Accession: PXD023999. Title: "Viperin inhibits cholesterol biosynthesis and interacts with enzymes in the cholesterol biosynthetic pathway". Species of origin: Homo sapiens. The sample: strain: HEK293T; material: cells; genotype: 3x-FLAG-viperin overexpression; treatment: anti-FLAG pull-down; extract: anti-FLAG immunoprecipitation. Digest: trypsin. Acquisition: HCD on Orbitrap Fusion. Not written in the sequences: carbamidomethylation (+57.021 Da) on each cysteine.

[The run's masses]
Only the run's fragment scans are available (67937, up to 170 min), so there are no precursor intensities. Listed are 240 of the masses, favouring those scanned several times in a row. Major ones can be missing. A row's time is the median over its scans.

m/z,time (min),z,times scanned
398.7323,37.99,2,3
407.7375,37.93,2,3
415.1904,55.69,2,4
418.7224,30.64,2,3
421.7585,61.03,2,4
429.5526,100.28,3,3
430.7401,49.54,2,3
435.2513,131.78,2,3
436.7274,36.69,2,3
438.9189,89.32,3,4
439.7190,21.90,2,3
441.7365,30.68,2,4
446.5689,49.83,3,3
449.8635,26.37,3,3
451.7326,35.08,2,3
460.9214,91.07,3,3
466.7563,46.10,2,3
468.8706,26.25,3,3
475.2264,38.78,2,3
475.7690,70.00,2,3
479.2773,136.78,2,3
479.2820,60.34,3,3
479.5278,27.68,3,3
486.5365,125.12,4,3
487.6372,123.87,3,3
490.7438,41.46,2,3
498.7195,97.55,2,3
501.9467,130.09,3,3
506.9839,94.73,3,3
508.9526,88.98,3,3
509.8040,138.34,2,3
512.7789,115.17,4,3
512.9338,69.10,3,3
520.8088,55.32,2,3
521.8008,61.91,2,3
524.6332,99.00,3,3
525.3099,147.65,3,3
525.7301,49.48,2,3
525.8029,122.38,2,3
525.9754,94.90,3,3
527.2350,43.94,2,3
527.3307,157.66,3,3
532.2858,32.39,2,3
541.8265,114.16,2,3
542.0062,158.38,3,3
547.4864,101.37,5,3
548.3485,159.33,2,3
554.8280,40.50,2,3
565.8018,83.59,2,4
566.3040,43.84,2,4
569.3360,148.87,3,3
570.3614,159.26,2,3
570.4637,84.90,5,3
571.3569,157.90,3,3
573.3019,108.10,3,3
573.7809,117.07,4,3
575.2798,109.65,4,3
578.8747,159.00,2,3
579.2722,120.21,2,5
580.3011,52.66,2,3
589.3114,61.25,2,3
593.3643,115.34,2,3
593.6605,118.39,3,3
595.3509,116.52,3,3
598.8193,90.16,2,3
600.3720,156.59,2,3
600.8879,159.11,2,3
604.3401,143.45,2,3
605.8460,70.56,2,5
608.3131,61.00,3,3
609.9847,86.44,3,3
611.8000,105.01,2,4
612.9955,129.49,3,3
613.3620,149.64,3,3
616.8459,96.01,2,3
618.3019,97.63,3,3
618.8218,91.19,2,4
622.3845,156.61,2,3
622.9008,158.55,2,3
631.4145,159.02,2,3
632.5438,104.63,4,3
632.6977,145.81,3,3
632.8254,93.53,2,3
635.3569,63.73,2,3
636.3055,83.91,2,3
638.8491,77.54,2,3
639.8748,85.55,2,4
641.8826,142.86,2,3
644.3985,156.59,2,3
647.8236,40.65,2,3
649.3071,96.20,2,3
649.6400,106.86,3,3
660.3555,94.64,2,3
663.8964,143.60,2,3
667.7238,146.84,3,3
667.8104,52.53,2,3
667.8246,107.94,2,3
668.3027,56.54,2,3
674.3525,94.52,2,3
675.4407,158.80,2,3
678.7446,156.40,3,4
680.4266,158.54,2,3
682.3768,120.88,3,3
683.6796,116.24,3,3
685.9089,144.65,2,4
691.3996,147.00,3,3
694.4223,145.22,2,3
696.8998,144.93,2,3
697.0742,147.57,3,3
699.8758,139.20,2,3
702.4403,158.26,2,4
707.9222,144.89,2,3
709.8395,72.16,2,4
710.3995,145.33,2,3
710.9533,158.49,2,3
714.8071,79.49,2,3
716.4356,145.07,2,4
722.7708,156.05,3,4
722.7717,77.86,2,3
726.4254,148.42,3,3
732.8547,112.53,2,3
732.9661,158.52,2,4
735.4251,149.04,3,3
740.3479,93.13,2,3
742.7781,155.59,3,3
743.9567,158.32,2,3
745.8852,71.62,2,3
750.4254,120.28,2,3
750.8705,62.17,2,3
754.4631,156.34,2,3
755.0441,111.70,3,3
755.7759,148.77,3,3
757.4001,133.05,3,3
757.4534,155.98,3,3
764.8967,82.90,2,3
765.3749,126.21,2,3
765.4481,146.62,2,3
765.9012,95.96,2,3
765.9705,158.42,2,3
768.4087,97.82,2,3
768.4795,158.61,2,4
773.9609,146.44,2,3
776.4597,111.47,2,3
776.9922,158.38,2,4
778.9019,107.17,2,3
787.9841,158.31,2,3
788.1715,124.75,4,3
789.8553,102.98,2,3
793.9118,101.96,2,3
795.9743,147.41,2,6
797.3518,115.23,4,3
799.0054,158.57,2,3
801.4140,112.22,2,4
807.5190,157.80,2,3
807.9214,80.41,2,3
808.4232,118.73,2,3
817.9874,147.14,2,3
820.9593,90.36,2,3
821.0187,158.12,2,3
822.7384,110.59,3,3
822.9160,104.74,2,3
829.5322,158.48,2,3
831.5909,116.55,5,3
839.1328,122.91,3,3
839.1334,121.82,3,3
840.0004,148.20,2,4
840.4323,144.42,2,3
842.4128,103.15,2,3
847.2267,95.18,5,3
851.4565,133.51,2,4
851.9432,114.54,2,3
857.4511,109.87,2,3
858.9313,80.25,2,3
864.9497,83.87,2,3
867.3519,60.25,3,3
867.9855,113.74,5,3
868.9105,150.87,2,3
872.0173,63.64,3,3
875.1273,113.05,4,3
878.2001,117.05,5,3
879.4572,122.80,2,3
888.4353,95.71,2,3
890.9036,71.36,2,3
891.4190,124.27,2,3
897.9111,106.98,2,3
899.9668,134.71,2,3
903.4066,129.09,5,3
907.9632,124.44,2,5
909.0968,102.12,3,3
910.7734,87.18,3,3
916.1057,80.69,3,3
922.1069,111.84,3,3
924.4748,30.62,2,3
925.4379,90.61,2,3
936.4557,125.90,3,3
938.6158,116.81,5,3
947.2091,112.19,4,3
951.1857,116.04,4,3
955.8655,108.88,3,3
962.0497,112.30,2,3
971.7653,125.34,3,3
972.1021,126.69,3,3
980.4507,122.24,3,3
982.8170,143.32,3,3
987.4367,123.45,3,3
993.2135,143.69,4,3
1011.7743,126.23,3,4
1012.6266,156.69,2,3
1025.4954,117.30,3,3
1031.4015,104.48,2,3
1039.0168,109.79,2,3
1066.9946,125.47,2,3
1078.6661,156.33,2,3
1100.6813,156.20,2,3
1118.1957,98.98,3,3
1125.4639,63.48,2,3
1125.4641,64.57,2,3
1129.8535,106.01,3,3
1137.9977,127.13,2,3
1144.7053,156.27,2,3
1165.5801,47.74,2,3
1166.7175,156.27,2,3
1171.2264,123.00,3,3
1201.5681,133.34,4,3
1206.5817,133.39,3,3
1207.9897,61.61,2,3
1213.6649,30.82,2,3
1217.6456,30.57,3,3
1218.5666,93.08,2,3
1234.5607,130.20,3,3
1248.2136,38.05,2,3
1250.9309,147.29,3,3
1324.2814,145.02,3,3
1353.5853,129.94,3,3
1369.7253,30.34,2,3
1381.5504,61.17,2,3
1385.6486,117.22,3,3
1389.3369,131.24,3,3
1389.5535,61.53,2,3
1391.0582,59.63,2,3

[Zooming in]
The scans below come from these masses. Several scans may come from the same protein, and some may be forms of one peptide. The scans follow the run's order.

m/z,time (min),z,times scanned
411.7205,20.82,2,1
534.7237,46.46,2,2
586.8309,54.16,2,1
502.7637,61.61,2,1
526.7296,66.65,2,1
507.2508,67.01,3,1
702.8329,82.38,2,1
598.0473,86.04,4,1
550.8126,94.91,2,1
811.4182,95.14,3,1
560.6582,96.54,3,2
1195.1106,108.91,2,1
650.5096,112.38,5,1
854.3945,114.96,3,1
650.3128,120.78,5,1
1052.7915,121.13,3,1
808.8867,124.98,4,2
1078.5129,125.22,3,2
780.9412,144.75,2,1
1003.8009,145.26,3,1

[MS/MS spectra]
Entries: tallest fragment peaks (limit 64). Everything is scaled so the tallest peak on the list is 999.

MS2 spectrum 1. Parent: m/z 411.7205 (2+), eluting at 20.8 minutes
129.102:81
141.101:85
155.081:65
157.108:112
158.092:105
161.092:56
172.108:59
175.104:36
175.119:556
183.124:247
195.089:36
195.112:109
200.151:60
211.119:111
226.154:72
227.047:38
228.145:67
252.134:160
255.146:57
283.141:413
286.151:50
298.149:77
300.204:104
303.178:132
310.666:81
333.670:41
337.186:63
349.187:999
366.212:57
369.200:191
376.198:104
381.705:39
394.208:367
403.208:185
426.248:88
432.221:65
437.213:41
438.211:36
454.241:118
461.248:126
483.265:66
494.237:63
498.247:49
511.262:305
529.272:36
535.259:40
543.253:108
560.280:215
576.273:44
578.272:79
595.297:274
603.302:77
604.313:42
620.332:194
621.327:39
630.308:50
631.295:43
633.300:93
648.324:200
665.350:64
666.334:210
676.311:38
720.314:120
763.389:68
Fragment annotation: 175.12 [y1]; 369.20 [y3]; 498.25 [y4]; 595.30 [y5]; 298.15 [y5++]; 666.33 [y6]; 333.67 [y6++]; 228.15 [b2]; 454.24 [b4]; 511.26 [b5]; 648.32 [b6]; 157.11 [y1-H2O]; 158.09 [y1-NH3]; 578.27 [y5-NH3]; 211.12 [b2-NH3]; 437.21 [b4-NH3]; 494.24 [b5-NH3]; 630.31 [b6-H2O]; 631.30 [b6-NH3]; 200.15 [a2]; 426.25 [a4]; 483.27 [a5]; 620.33 [a6]; 403.21 [parent-NH3++]
Suggested sequence: RAPEGHR
Probability correct: 99%
Source protein: Torsin-3A (TOR3A, Q9H497)

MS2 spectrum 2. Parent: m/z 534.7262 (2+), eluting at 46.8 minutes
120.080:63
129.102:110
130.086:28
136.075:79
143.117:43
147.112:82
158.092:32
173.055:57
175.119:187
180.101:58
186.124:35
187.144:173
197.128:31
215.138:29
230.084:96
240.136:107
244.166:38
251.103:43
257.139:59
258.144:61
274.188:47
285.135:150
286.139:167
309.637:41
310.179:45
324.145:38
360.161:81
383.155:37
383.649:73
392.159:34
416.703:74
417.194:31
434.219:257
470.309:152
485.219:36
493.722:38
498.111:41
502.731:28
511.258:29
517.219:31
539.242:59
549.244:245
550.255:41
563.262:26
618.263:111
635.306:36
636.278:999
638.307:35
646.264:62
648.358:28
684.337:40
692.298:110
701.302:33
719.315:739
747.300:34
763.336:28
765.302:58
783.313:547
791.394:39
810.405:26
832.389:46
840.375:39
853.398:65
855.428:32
Fragment annotation: 175.12 [y1]; 274.19 [y2]; 434.22 [y3]; 549.24 [y4]; 636.28 [y5]; 783.31 [y6]; 392.16 [y6++]; 173.06 [b2]; 286.14 [b3]; 158.09 [y1-NH3]; 417.19 [y3-NH3]; 618.26 [y5-H2O]; 309.64 [y5-H2O++]; 719.32 [y6-CH4SO]; 765.30 [y6-H2O]; 360.16 [y6-CH4SO++]; 383.16 [y6-H2O++]; 383.65 [y6-NH3++]; 258.14 [a3]
Suggested sequence: DGLM[+15.9949]SDCVR
Probability correct: 99%
Source protein: Torsin-3A (TOR3A, Q9H497)

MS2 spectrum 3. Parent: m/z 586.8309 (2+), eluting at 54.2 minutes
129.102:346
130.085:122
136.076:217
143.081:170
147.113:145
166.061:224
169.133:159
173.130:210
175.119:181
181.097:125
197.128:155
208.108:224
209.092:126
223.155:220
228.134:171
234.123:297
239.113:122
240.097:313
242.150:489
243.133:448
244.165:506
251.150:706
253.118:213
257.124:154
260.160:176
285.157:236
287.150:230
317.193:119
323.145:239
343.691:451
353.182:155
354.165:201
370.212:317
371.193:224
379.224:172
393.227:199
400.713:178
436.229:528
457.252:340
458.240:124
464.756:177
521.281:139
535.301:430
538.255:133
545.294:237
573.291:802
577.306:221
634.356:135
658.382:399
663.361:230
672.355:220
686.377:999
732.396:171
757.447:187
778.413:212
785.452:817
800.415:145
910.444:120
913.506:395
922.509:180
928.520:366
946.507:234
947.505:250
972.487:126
Fragment annotation: 260.16 [y2]; 922.51 [y8]; 251.15 [b2]; 436.23 [b4]; 573.29 [b5]; 287.15 [b5++]; 686.38 [b6]; 343.69 [b6++]; 785.45 [b7]; 393.23 [b7++]; 913.51 [b8]; 457.25 [b8++]; 521.28 [b9++]; 242.15 [y2-H2O]; 243.13 [y2-NH3]; 370.21 [y3-H2O]; 371.19 [y3-NH3]; 223.16 [a2]; 545.29 [a5]; 658.38 [a6]; 757.45 [a7]; 323.15 [HGQ internal]
Suggested sequence: LHGQHLVQQL
Probability correct: 99%
Source protein: Torsin-3A (TOR3A, Q9H497)

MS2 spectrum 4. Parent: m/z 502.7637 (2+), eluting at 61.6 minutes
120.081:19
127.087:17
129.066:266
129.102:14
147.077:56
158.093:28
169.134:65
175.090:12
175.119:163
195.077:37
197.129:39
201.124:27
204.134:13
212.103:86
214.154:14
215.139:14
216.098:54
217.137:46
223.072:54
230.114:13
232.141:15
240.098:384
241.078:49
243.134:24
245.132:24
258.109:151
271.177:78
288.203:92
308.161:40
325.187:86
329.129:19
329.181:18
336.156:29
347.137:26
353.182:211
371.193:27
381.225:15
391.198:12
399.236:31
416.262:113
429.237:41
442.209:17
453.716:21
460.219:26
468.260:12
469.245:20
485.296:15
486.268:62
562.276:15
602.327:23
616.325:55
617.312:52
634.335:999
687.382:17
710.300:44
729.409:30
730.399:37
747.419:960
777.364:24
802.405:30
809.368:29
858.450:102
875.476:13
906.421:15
Fragment annotation: 175.12 [y1]; 288.20 [y2]; 416.26 [y3]; 634.34 [y5]; 747.42 [y6]; 875.48 [y7]; 258.11 [b2]; 371.19 [b3]; 158.09 [y1-NH3]; 271.18 [y2-NH3]; 399.24 [y3-NH3]; 486.27 [y4-NH3]; 616.33 [y5-H2O]; 617.31 [y5-NH3]; 729.41 [y6-H2O]; 730.40 [y6-NH3]; 858.45 [y7-NH3]; 429.24 [y7-H2O++]; 240.10 [b2-H2O]; 353.18 [b3-H2O]; 230.11 [a2]; 216.10 [SQ internal]; 217.14 [LM-CO internal]; 245.13 [LM internal]; 329.13 [MSQ-H2O internal]; 329.18 [SQI internal]; 347.14 [MSQ internal]; 460.22 [QLMS internal]
Suggested sequence: EQLMSQIR
Probability correct: 99%
Source protein: Torsin-3A (TOR3A, Q9H497)

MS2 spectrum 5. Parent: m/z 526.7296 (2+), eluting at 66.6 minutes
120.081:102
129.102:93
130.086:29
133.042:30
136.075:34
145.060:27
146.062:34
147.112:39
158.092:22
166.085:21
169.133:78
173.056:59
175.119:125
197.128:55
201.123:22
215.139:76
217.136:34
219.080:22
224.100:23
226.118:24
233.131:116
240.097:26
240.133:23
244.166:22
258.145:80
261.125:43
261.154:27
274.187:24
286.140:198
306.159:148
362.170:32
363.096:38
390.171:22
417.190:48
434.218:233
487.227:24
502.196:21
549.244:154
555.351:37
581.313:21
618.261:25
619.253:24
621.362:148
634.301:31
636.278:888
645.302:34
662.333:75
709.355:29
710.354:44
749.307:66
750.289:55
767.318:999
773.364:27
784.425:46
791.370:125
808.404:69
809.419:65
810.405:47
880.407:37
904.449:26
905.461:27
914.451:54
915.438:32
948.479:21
Compared with scan 2, the neutral mass is about 15.99 Da lighter. The peaks in common include scan 2's b2, b3, y1, y2, y3, y4 and y5. Moved by the same mass: scan 2's y6 to 767.32.
Fragment annotation: 175.12 [y1]; 274.19 [y2]; 434.22 [y3]; 549.24 [y4]; 636.28 [y5]; 767.32 [y6]; 880.41 [y7]; 173.06 [b2]; 286.14 [b3]; 158.09 [y1-NH3]; 417.19 [y3-NH3]; 618.26 [y5-H2O]; 619.25 [y5-NH3]; 749.31 [y6-H2O]; 750.29 [y6-NH3]; 145.06 [a2]; 258.15 [a3]; 219.08 [MS internal]; 363.10 [SDC internal]; 133.04 [immonium C(cam)]
Suggested sequence: DGLMSDCVR
Probability correct: 99%
Source protein: Torsin-3A (TOR3A, Q9H497)

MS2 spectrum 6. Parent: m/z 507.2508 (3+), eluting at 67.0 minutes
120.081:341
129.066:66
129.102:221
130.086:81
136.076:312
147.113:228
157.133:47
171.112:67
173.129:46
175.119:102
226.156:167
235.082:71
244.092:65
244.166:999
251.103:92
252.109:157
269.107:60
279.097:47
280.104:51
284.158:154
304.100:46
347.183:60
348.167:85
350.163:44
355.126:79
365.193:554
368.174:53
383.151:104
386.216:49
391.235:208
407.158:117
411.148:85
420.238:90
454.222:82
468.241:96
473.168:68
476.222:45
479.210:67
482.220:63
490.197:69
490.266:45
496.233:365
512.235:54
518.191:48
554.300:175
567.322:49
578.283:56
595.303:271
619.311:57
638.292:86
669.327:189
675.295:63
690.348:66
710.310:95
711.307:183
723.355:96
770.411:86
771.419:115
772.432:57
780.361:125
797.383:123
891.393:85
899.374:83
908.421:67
Fragment annotation: 147.11 [y1]; 244.17 [y2]; 391.24 [y3]; 554.30 [y4]; 669.33 [y5]; 797.38 [y6]; 578.28 [y9++]; 365.19 [b3]; 496.23 [b4]; 595.30 [b5]; 723.36 [b6]; 129.10 [y1-H2O]; 130.09 [y1-NH3]; 226.16 [y2-H2O]; 780.36 [y6-NH3]; 908.42 [y7-NH3]; 454.22 [y7-H2O++]; 638.29 [y10-NH3++]; 347.18 [b3-H2O]; 348.17 [b3-NH3]; 479.21 [b4-NH3]; 468.24 [a4]; 244.09 [QD internal]; 251.10 [DY-CO internal]; 252.11 [NH internal]; 269.11 [HM internal]; 279.10 [DY internal]; 368.17 [HMV internal]; 383.15 [NHM internal]; 407.16 [QDY internal]; 482.22 [NHMV internal]; 120.08 [immonium F]; 136.08 [immonium Y]
Suggested sequence: LNHMVQQDYFPK
Probability correct: 99%
Source protein: Ran GTPase-activating protein 1 (RANGAP1, P46060)

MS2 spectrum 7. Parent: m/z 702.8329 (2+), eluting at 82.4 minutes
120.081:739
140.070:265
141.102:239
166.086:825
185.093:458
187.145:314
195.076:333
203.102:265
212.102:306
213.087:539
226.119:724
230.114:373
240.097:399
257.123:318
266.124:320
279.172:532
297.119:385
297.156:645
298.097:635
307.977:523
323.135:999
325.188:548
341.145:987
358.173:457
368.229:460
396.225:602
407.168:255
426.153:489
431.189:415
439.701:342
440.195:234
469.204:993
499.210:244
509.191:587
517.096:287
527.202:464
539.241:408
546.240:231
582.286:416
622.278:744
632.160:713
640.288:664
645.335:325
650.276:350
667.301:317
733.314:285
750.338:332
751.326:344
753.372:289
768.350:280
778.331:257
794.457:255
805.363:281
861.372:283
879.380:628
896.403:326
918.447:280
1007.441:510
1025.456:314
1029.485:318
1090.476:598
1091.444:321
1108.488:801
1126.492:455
Fragment annotation: 166.09 [y1]; 279.17 [y2]; 645.34 [y5]; 805.36 [y6]; 918.45 [y7]; 1025.46 [b8]; 1126.49 [b9]; 1029.49 [y8-NH3]; 213.09 [b2-H2O]; 341.15 [b3-H2O]; 469.20 [b4-H2O]; 582.29 [b5-H2O]; 879.38 [b7-H2O]; 440.20 [b7-H2O++]; 1007.44 [b8-H2O]; 1108.49 [b9-H2O]; 203.10 [a2]; 358.17 [TQQ internal]; 426.15 [CHQ internal]; 527.20 [CHQT internal]; 539.24 [QLCH internal]; 120.08 [immonium F]
Suggested sequence: ETQQLCHQTLF
Probability correct: 99%
Source protein: Torsin-3A (TOR3A, Q9H497)

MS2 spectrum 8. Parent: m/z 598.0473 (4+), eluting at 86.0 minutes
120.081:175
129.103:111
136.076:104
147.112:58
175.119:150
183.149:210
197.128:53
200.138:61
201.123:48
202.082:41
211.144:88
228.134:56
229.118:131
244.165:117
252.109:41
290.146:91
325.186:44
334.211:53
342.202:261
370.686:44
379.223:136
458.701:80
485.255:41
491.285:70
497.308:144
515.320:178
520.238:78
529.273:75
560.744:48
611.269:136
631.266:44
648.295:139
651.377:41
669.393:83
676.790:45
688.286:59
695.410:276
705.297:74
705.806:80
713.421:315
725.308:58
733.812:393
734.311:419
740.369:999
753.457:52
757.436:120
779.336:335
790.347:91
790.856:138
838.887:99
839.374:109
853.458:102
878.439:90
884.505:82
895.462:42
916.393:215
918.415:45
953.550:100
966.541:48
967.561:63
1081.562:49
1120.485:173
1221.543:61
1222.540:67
Fragment annotation: 175.12 [y1]; 290.15 [y2]; 520.24 [y4]; 648.30 [y5]; 779.34 [y6]; 916.39 [y7]; 458.70 [y7++]; 1120.49 [y9]; 560.74 [y9++]; 1221.54 [y10]; 611.27 [y10++]; 676.79 [y11++]; 705.30 [y12++]; 733.81 [y13++]; 790.35 [y14++]; 838.89 [y15++]; 515.32 [b5]; 713.42 [b7]; 252.11 [y4-NH3++]; 631.27 [y5-NH3]; 497.31 [b5-H2O]; 695.41 [b7-H2O]; 183.15 [PL-CO internal]; 211.14 [PL internal]; 228.13 [LGG internal]; 325.19 [PLGG internal]; 120.08 [immonium F]; 734.31 [y13++ isotope]; 790.86 [y14++ isotope]; 1222.54 [y10 isotope]
Suggested sequence: KLTATPTPLGGMTGFHMQTEDR
Probability correct: 99%
Source protein: Splicing factor 3B subunit 1 (SF3B1, O75533)
Likely interfering peptide: IDIIPNPQER (2+, m/z 597.83): 229.12 [b2]; 342.20 [b3]; 529.27 [y4]; 740.37 [y6]; 853.46 [y7]; 966.54 [y8]; 1081.56 [y9]

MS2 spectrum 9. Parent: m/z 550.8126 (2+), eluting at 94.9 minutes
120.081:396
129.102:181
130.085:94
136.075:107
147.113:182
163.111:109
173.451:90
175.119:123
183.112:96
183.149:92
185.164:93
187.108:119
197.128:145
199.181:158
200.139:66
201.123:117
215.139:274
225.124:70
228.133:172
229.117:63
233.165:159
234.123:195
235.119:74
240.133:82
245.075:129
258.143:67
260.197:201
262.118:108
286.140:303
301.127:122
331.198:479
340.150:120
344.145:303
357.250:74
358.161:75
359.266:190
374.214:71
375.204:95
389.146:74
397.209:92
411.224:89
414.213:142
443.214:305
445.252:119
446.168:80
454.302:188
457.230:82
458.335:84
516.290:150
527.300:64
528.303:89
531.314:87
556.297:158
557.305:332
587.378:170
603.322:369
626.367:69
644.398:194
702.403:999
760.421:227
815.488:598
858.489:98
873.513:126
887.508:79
Fragment annotation: 147.11 [y1]; 260.20 [y2]; 359.27 [y3]; 458.34 [y4]; 587.38 [y5]; 702.40 [y6]; 815.49 [y7]; 286.14 [b3]; 129.10 [y1-H2O]; 130.09 [y1-NH3]; 258.14 [a3]; 340.15 [IN[+0.9840]E-H2O internal]; 344.15 [N[+0.9840]EV internal]; 358.16 [IN[+0.9840]E internal]; 443.21 [N[+0.9840]EVV internal]; 457.23 [DIIN[+0.9840] internal]
Suggested sequence: GDIIN[+0.9840]EVVLK
Probability correct: 99%
Source protein: Torsin-3A (TOR3A, Q9H497)

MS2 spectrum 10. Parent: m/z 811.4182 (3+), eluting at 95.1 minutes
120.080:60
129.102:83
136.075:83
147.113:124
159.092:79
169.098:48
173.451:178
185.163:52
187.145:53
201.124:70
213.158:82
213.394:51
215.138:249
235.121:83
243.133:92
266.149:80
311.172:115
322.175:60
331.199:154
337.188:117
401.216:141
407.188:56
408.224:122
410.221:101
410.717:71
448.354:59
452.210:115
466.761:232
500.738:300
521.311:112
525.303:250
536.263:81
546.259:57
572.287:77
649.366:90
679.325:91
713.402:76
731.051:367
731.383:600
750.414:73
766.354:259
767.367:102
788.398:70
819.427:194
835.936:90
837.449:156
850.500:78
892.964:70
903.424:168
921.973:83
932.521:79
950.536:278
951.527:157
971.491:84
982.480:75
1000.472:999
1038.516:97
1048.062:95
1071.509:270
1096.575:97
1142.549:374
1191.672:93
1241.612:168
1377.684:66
Fragment annotation: no assignments
Suggested sequence: none found

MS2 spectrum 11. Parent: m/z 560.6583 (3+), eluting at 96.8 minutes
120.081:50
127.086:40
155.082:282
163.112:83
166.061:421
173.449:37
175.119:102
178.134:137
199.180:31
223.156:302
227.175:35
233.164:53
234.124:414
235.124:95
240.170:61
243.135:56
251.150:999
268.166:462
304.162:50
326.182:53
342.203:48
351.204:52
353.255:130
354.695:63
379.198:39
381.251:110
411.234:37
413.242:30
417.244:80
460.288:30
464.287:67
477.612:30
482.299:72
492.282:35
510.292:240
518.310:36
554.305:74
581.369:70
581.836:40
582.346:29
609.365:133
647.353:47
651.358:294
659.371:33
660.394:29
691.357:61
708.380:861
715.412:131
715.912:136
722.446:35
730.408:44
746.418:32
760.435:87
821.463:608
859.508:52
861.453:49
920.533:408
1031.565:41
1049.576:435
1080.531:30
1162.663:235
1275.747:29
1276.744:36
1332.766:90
Fragment annotation: 175.12 [y1]; 304.16 [y2]; 417.24 [y3]; 554.31 [y4]; 651.36 [y5]; 326.18 [y5++]; 708.38 [y6]; 354.70 [y6++]; 821.46 [y7]; 411.23 [y7++]; 920.53 [y8]; 1049.58 [y9]; 1162.66 [y10]; 581.84 [y10++]; 1275.75 [y11]; 1332.77 [y12]; 715.41 [y13++]; 251.15 [b2]; 518.31 [b5]; 760.44 [b7]; 859.51 [b8]; 691.36 [y6-NH3]; 1031.57 [y9-H2O]; 223.16 [a2]; 127.09 [PG-CO internal]; 155.08 [PG internal]; 199.18 [LL-CO internal]; 227.18 [LL internal]; 243.14 [LE internal]; 268.17 [PGL internal]; 342.20 [LEV internal]; 381.25 [PGLL internal]; 413.24 [GLLE internal]; 510.29 [PGLLE internal]; 609.37 [PGLLEV internal]; 715.91 [y13++ isotope]; 1276.74 [y11 isotope]
Suggested sequence: LHPGLLEVLGPHLER
Probability correct: 99%
Source protein: Torsin-3A (TOR3A, Q9H497)

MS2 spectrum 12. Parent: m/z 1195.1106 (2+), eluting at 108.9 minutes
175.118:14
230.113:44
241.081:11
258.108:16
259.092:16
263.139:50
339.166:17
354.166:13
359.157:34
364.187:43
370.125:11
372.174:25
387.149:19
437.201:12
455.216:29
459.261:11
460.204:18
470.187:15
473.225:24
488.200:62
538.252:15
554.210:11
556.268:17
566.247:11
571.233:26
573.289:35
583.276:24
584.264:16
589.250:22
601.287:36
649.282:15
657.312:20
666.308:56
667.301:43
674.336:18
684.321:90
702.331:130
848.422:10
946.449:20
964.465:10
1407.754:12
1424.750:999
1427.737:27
Fragment annotation: no assignments
Suggested sequence: none found

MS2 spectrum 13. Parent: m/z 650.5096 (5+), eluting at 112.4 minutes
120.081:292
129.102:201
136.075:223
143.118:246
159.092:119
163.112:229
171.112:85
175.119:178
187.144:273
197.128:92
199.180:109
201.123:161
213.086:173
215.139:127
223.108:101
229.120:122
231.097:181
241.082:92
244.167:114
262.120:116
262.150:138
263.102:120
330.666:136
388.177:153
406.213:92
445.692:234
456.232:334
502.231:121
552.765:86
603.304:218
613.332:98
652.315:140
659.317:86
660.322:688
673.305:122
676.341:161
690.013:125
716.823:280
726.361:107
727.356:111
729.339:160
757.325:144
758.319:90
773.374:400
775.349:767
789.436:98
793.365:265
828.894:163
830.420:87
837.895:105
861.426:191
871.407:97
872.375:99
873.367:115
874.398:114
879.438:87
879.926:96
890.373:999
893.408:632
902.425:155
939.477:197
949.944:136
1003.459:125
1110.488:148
Fragment annotation: 175.12 [y1]; 262.15 [y2]; 456.23 [y4]; 603.30 [y5]; 660.32 [y6]; 330.67 [y6++]; 775.35 [y7]; 388.18 [y7++]; 890.37 [y8]; 445.69 [y8++]; 1003.46 [y9]; 502.23 [y9++]; 552.77 [y10++]; 837.90 [b14++]; 902.43 [b15++]; 757.33 [y7-H2O]; 758.32 [y7-NH3]; 872.38 [y8-H2O]; 241.08 [b2-H2O]; 1110.49 [b9-H2O]; 729.34 [b12-H2O++]; 793.37 [b13-H2O++]; 828.89 [b14-H2O++]; 893.41 [b15-H2O++]; 949.94 [b16-H2O++]; 231.10 [a2]; 187.14 [IT-CO internal]; 197.13 [IT-H2O internal]; 201.12 [VE-CO internal]; 215.14 [IT internal]; 229.12 [VE internal]; 262.12 [GFG internal]; 676.34 [PHLQAE internal]; 120.08 [immonium F]
Suggested sequence: EEITM[+15.9949]EHLEPHLQAEIVETIDN[+0.9840]GFGHSR
Probability correct: 85%
Could also be: none of these (15%)
Source protein: Torsin-3A (TOR3A, Q9H497)

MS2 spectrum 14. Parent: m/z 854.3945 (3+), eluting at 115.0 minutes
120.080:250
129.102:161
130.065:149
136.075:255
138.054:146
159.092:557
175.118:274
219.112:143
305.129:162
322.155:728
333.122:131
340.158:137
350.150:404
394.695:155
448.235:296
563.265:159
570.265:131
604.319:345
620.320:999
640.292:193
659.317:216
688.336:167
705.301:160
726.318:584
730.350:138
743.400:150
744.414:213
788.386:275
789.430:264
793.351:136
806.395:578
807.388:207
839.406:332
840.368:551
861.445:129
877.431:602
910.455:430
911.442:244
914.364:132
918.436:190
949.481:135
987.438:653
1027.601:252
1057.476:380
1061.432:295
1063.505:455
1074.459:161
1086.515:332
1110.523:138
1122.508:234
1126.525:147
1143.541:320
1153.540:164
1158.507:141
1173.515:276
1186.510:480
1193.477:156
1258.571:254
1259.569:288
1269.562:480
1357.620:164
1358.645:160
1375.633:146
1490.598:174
Fragment annotation: 175.12 [y1]; 620.32 [y5]; 806.40 [y6]; 877.43 [y7]; 1063.51 [y8]; 1375.63 [y12]; 688.34 [y12++]; 1173.52 [y20++]; 1057.48 [b10]; 1186.51 [b11]; 1357.62 [y12-H2O]; 1358.65 [y12-NH3]; 705.30 [b14-H2O++]; 570.27 [PGSAWA internal]; 120.08 [immonium F]; 159.09 [immonium W]
Suggested sequence: GASRPWEGTDEPGSAWAWP[+15.9949]GFQR
Probability correct: 25%
Could also be: GASRPWEGTDEPGSAWAW[+15.9949]PGFQR (10%); none of these (65%)
Positional isomers that this scan does not fully resolve.
Source protein: Torsin-3A (TOR3A, Q9H497), if the peptide is right

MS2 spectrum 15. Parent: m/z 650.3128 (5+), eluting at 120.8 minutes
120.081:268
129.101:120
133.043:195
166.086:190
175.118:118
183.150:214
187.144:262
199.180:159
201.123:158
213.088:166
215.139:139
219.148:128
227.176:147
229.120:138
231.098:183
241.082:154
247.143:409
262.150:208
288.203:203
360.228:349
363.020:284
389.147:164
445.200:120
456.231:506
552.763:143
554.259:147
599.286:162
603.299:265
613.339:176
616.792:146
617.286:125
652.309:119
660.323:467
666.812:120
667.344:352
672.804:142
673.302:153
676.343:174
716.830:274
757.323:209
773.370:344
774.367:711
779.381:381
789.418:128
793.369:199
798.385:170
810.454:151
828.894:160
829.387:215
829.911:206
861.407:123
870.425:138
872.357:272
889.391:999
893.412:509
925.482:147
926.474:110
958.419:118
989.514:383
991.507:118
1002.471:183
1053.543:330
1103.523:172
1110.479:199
Relative to scan 13, this peptide measures about 0.98 Da lighter. Recurring here: that scan's y1, y2, y4, y5 and y6. Moved by the same mass, divided by the ion's charge: that scan's y7 to 774.37, y8 to 889.39, y8++ to 445.20, y9 to 1002.47.
Fragment annotation: 175.12 [y1]; 262.15 [y2]; 456.23 [y4]; 603.30 [y5]; 660.32 [y6]; 774.37 [y7]; 889.39 [y8]; 445.20 [y8++]; 1002.47 [y9]; 1103.52 [y10]; 616.79 [y11++]; 872.36 [y8-NH3]; 241.08 [b2-H2O]; 1110.48 [b9-H2O]; 672.80 [b11-H2O++]; 793.37 [b13-H2O++]; 828.89 [b14-H2O++]; 829.39 [b14-NH3++]; 893.41 [b15-H2O++]; 231.10 [a2]; 187.14 [IT-CO internal]; 201.12 [VE-CO internal]; 215.14 [IT internal]; 229.12 [VE internal]; 676.34 [PHLQAE internal]; 120.08 [immonium F]; 673.30 [b11-H2O++ isotope]
Suggested sequence: EEITM[+15.9949]EHLEPHLQAEIVETIDNGFGHSR
Probability correct: 90%
Source protein: Torsin-3A (TOR3A, Q9H497)

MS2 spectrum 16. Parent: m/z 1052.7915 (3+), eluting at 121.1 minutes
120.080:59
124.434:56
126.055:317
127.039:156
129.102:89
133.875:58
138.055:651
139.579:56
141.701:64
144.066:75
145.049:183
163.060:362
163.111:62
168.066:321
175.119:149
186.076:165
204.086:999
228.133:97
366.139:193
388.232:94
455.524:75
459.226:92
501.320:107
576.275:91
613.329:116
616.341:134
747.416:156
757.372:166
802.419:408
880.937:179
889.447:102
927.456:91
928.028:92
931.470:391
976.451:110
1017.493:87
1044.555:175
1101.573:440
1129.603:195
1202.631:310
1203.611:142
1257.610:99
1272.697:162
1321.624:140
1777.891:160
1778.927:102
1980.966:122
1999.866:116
Fragment annotation: 175.12 [y1]; 388.23 [y3]; 501.32 [y4]; 616.34 [y5]; 802.42 [y6]; 931.47 [y7]; 1044.56 [y8]; 1101.57 [y9]; 1202.63 [y10]; 576.28 [b5]; 138.06 [HexNAc fragment oxonium]; 144.07 [HexNAc fragment oxonium]; 168.07 [HexNAc-2H2O oxonium]; 186.08 [HexNAc-H2O oxonium]; 204.09 [HexNAc oxonium]; 366.14 [HexHexNAc oxonium]; 889.45 [Y0++]; 1777.89 [Y0]; 1980.97 [Y1]; 228.13 [LN internal]; 120.08 [immonium F]
Suggested sequence: ISNN[+1378.4757]FTGLEWDLNVR
Probability correct: 90%
Source protein: Torsin-3A (TOR3A, Q9H497)

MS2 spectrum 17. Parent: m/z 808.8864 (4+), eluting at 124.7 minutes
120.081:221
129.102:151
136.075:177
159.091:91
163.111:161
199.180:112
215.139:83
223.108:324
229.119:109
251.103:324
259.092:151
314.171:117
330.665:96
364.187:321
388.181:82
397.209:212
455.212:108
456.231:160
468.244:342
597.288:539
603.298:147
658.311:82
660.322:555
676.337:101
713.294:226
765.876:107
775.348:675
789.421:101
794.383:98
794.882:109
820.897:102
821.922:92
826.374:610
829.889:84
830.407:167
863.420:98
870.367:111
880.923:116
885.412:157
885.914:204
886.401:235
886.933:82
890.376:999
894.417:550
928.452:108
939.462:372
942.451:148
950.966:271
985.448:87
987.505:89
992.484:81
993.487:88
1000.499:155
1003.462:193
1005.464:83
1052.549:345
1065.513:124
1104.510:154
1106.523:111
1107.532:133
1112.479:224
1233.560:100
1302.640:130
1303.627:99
Compared with scan 13, the neutral mass is about 16.00 Da lighter. Shared peaks include that scan's y4, y5, y6, y6++, y7, y7++, y8 and y9. Moved by the same mass, divided by the ion's charge: that scan's b14++ to 829.89, b15++ to 894.42.
Fragment annotation: 456.23 [y4]; 603.30 [y5]; 660.32 [y6]; 330.67 [y6++]; 775.35 [y7]; 388.18 [y7++]; 890.38 [y8]; 1003.46 [y9]; 1104.51 [y10]; 1233.56 [y11]; 259.09 [b2]; 870.37 [b7]; 1112.48 [b9]; 794.38 [b13++]; 829.89 [b14++]; 894.42 [b15++]; 950.97 [b16++]; 1000.50 [b17++]; 985.45 [y9-H2O]; 455.21 [b4-H2O]; 820.90 [b14-H2O++]; 885.41 [b15-H2O++]; 885.91 [b15-NH3++]; 942.45 [b16-NH3++]; 1106.52 [b19-H2O++]; 215.14 [IT internal]; 229.12 [VE internal]; 314.17 [AEI internal]; 676.34 [PHLQAE internal]; 120.08 [immonium F]; 794.88 [b13++ isotope]
Suggested sequence: EEITMEHLEPHLQAEIVETIDN[+0.9840]GFGHSR
Probability correct: 99%
Source protein: Torsin-3A (TOR3A, Q9H497)

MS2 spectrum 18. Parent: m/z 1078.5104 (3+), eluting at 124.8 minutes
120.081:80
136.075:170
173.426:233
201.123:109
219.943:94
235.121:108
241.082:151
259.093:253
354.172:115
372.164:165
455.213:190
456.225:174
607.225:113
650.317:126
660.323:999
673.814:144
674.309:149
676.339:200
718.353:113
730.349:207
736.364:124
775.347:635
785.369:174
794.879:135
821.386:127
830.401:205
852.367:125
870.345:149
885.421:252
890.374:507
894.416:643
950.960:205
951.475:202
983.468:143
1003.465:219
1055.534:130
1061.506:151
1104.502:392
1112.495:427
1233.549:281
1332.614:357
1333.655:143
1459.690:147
Fragment annotation: 456.23 [y4]; 660.32 [y6]; 775.35 [y7]; 890.37 [y8]; 1003.47 [y9]; 1104.50 [y10]; 1233.55 [y11]; 1332.61 [y12]; 259.09 [b2]; 1112.50 [b9]; 673.81 [b11++]; 1459.69 [b12]; 730.35 [b12++]; 894.42 [b15++]; 950.96 [b16++]; 241.08 [b2-H2O]; 455.21 [b4-H2O]; 852.37 [b7-H2O]; 785.37 [b13-H2O++]; 821.39 [b14-NH3++]; 885.42 [b15-H2O++]; 235.12 [PH internal]; 676.34 [PHLQAE internal]; 120.08 [immonium F]
Suggested sequence: EEITMEHLEPHLQAEIVETIDN[+0.9840]GFGHSR as its M+1 isotope
Probability correct: 90%
Source protein: Torsin-3A (TOR3A, Q9H497)

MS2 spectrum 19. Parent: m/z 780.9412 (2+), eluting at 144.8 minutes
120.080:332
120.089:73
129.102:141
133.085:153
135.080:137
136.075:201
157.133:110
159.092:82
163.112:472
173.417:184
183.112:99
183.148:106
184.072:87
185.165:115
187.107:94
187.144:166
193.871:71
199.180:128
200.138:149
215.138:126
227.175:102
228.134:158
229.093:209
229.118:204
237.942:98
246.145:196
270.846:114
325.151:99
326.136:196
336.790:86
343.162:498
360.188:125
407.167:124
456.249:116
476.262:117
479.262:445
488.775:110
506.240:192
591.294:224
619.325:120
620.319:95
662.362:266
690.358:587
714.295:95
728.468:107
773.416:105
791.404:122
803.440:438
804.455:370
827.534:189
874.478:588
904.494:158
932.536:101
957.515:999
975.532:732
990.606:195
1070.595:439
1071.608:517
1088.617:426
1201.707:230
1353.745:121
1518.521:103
Fragment annotation: 246.15 [y2]; 360.19 [y3]; 476.26 [b5]; 591.29 [b6]; 690.36 [b7]; 803.44 [b8]; 874.48 [b9]; 975.53 [b10]; 1088.62 [b11]; 1201.71 [b12]; 228.13 [y2-H2O]; 229.12 [y2-NH3]; 343.16 [y3-NH3]; 456.25 [y4-NH3]; 957.52 [b10-H2O]; 479.26 [b10-H2O++]; 1070.60 [b11-H2O]; 157.13 [a2]; 662.36 [a7]; 187.14 [TL-CO internal]; 199.18 [LL-CO internal]; 215.14 [TL internal]; 227.18 [LL internal]; 229.09 [NN internal]; 407.17 [GPHD internal]; 1071.61 [b11-H2O isotope]
Suggested sequence: AIGPHDVLATLLNNL
Probability correct: 99%
Source protein: Splicing factor 3B subunit 1 (SF3B1, O75533)

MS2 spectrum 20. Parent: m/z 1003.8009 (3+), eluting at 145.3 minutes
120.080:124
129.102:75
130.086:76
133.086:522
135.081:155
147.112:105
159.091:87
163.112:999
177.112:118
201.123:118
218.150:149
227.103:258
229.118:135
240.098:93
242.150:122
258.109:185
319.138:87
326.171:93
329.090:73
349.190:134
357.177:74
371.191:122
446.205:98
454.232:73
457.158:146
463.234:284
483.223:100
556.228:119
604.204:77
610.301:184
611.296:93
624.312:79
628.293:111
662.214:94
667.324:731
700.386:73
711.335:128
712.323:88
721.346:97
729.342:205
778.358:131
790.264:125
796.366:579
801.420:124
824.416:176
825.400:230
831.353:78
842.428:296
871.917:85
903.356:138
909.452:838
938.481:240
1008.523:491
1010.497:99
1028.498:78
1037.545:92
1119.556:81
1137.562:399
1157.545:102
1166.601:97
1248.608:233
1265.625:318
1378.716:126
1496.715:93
Fragment annotation: 147.11 [y1]; 218.15 [y2]; 349.19 [y3]; 463.23 [y4]; 610.30 [y5]; 667.32 [y6]; 796.37 [y7]; 909.45 [y8]; 1008.52 [y9]; 1137.56 [y10]; 1265.63 [y11]; 1378.72 [y12]; 229.12 [b2]; 628.29 [b6]; 729.34 [b7]; 842.43 [b8]; 1028.50 [b10]; 1157.55 [b11]; 129.10 [y1-H2O]; 130.09 [y1-NH3]; 446.21 [y4-NH3]; 778.36 [y7-H2O]; 1119.56 [y10-H2O]; 1248.61 [y11-NH3]; 624.31 [y11-H2O++]; 711.34 [b7-H2O]; 712.32 [b7-NH3]; 824.42 [b8-H2O]; 825.40 [b8-NH3]; 201.12 [a2]; 240.10 [EQ-H2O internal]; 242.15 [QL internal]; 258.11 [EQ internal]; 319.14 [GFN internal]; 357.18 [QEV internal]; 371.19 [EQL internal]; 120.08 [immonium F]
Suggested sequence: LDLN[+0.9840]GNTLGEEGCEQLQEVLEGFNMAK
Probability correct: 85%
Could also be: LDLNGN[+0.9840]TLGEEGCEQLQEVLEGFNMAK (10%)
Positional isomers that this scan does not fully resolve.
Source protein: Ran GTPase-activating protein 1 (RANGAP1, P46060)

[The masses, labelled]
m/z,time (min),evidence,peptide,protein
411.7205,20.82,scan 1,RAPEGHR,TOR3A
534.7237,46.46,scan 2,DGLM[+15.9949]SDCVR,TOR3A
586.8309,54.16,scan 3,LHGQHLVQQL,TOR3A
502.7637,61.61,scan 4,EQLMSQIR,TOR3A
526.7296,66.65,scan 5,DGLMSDCVR,TOR3A
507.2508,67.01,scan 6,LNHMVQQDYFPK,RANGAP1
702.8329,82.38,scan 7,ETQQLCHQTLF,TOR3A
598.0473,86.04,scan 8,KLTATPTPLGGMTGFHMQTEDR,SF3B1
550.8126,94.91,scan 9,GDIIN[+0.9840]EVVLK,TOR3A
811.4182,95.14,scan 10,unknown,-
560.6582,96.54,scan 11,LHPGLLEVLGPHLER,TOR3A
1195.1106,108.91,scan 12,unknown,-
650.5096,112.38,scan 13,EEITM[+15.9949]EHLEPHLQAEIVETIDN[+0.9840]GFGHSR,TOR3A
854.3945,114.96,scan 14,GASRPWEGTDEPGSAWAWP[+15.9949]GFQR (only a guess),"TOR3A, if the peptide is right"
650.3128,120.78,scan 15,EEITM[+15.9949]EHLEPHLQAEIVETIDNGFGHSR,TOR3A
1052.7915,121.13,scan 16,ISNN[+1378.4757]FTGLEWDLNVR,TOR3A
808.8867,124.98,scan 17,EEITMEHLEPHLQAEIVETIDN[+0.9840]GFGHSR,TOR3A
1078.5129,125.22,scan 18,EEITMEHLEPHLQAEIVETIDN[+0.9840]GFGHSR as its M+1 isotope,TOR3A
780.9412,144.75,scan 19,AIGPHDVLATLLNNL,SF3B1
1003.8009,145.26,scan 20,LDLN[+0.9840]GNTLGEEGCEQLQEVLEGFNMAK (site uncertain),RANGAP1

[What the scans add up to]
- Scans 1, 2, 3, 4, 5, 7, 9, 11, 13, 15, 16, 17 and 18: 9 peptides of Torsin-3A (TOR3A, Q9H497). These scans cover residues 119-143, 187-195, 214-232, 240-261, 277-286 and 295-322 of its 397 residues. Scan 14 may belong here too.
- Scans 6 and 20: 2 peptides of Ran GTPase-activating protein 1 (RANGAP1, P46060). These scans cover residues 326-352 and 542-553 of its 587 residues.
- Scans 8 and 19: 2 peptides of Splicing factor 3B subunit 1 (SF3B1, O75533). These scans cover residues 430-451 and 1087-1101 of its 1304 residues.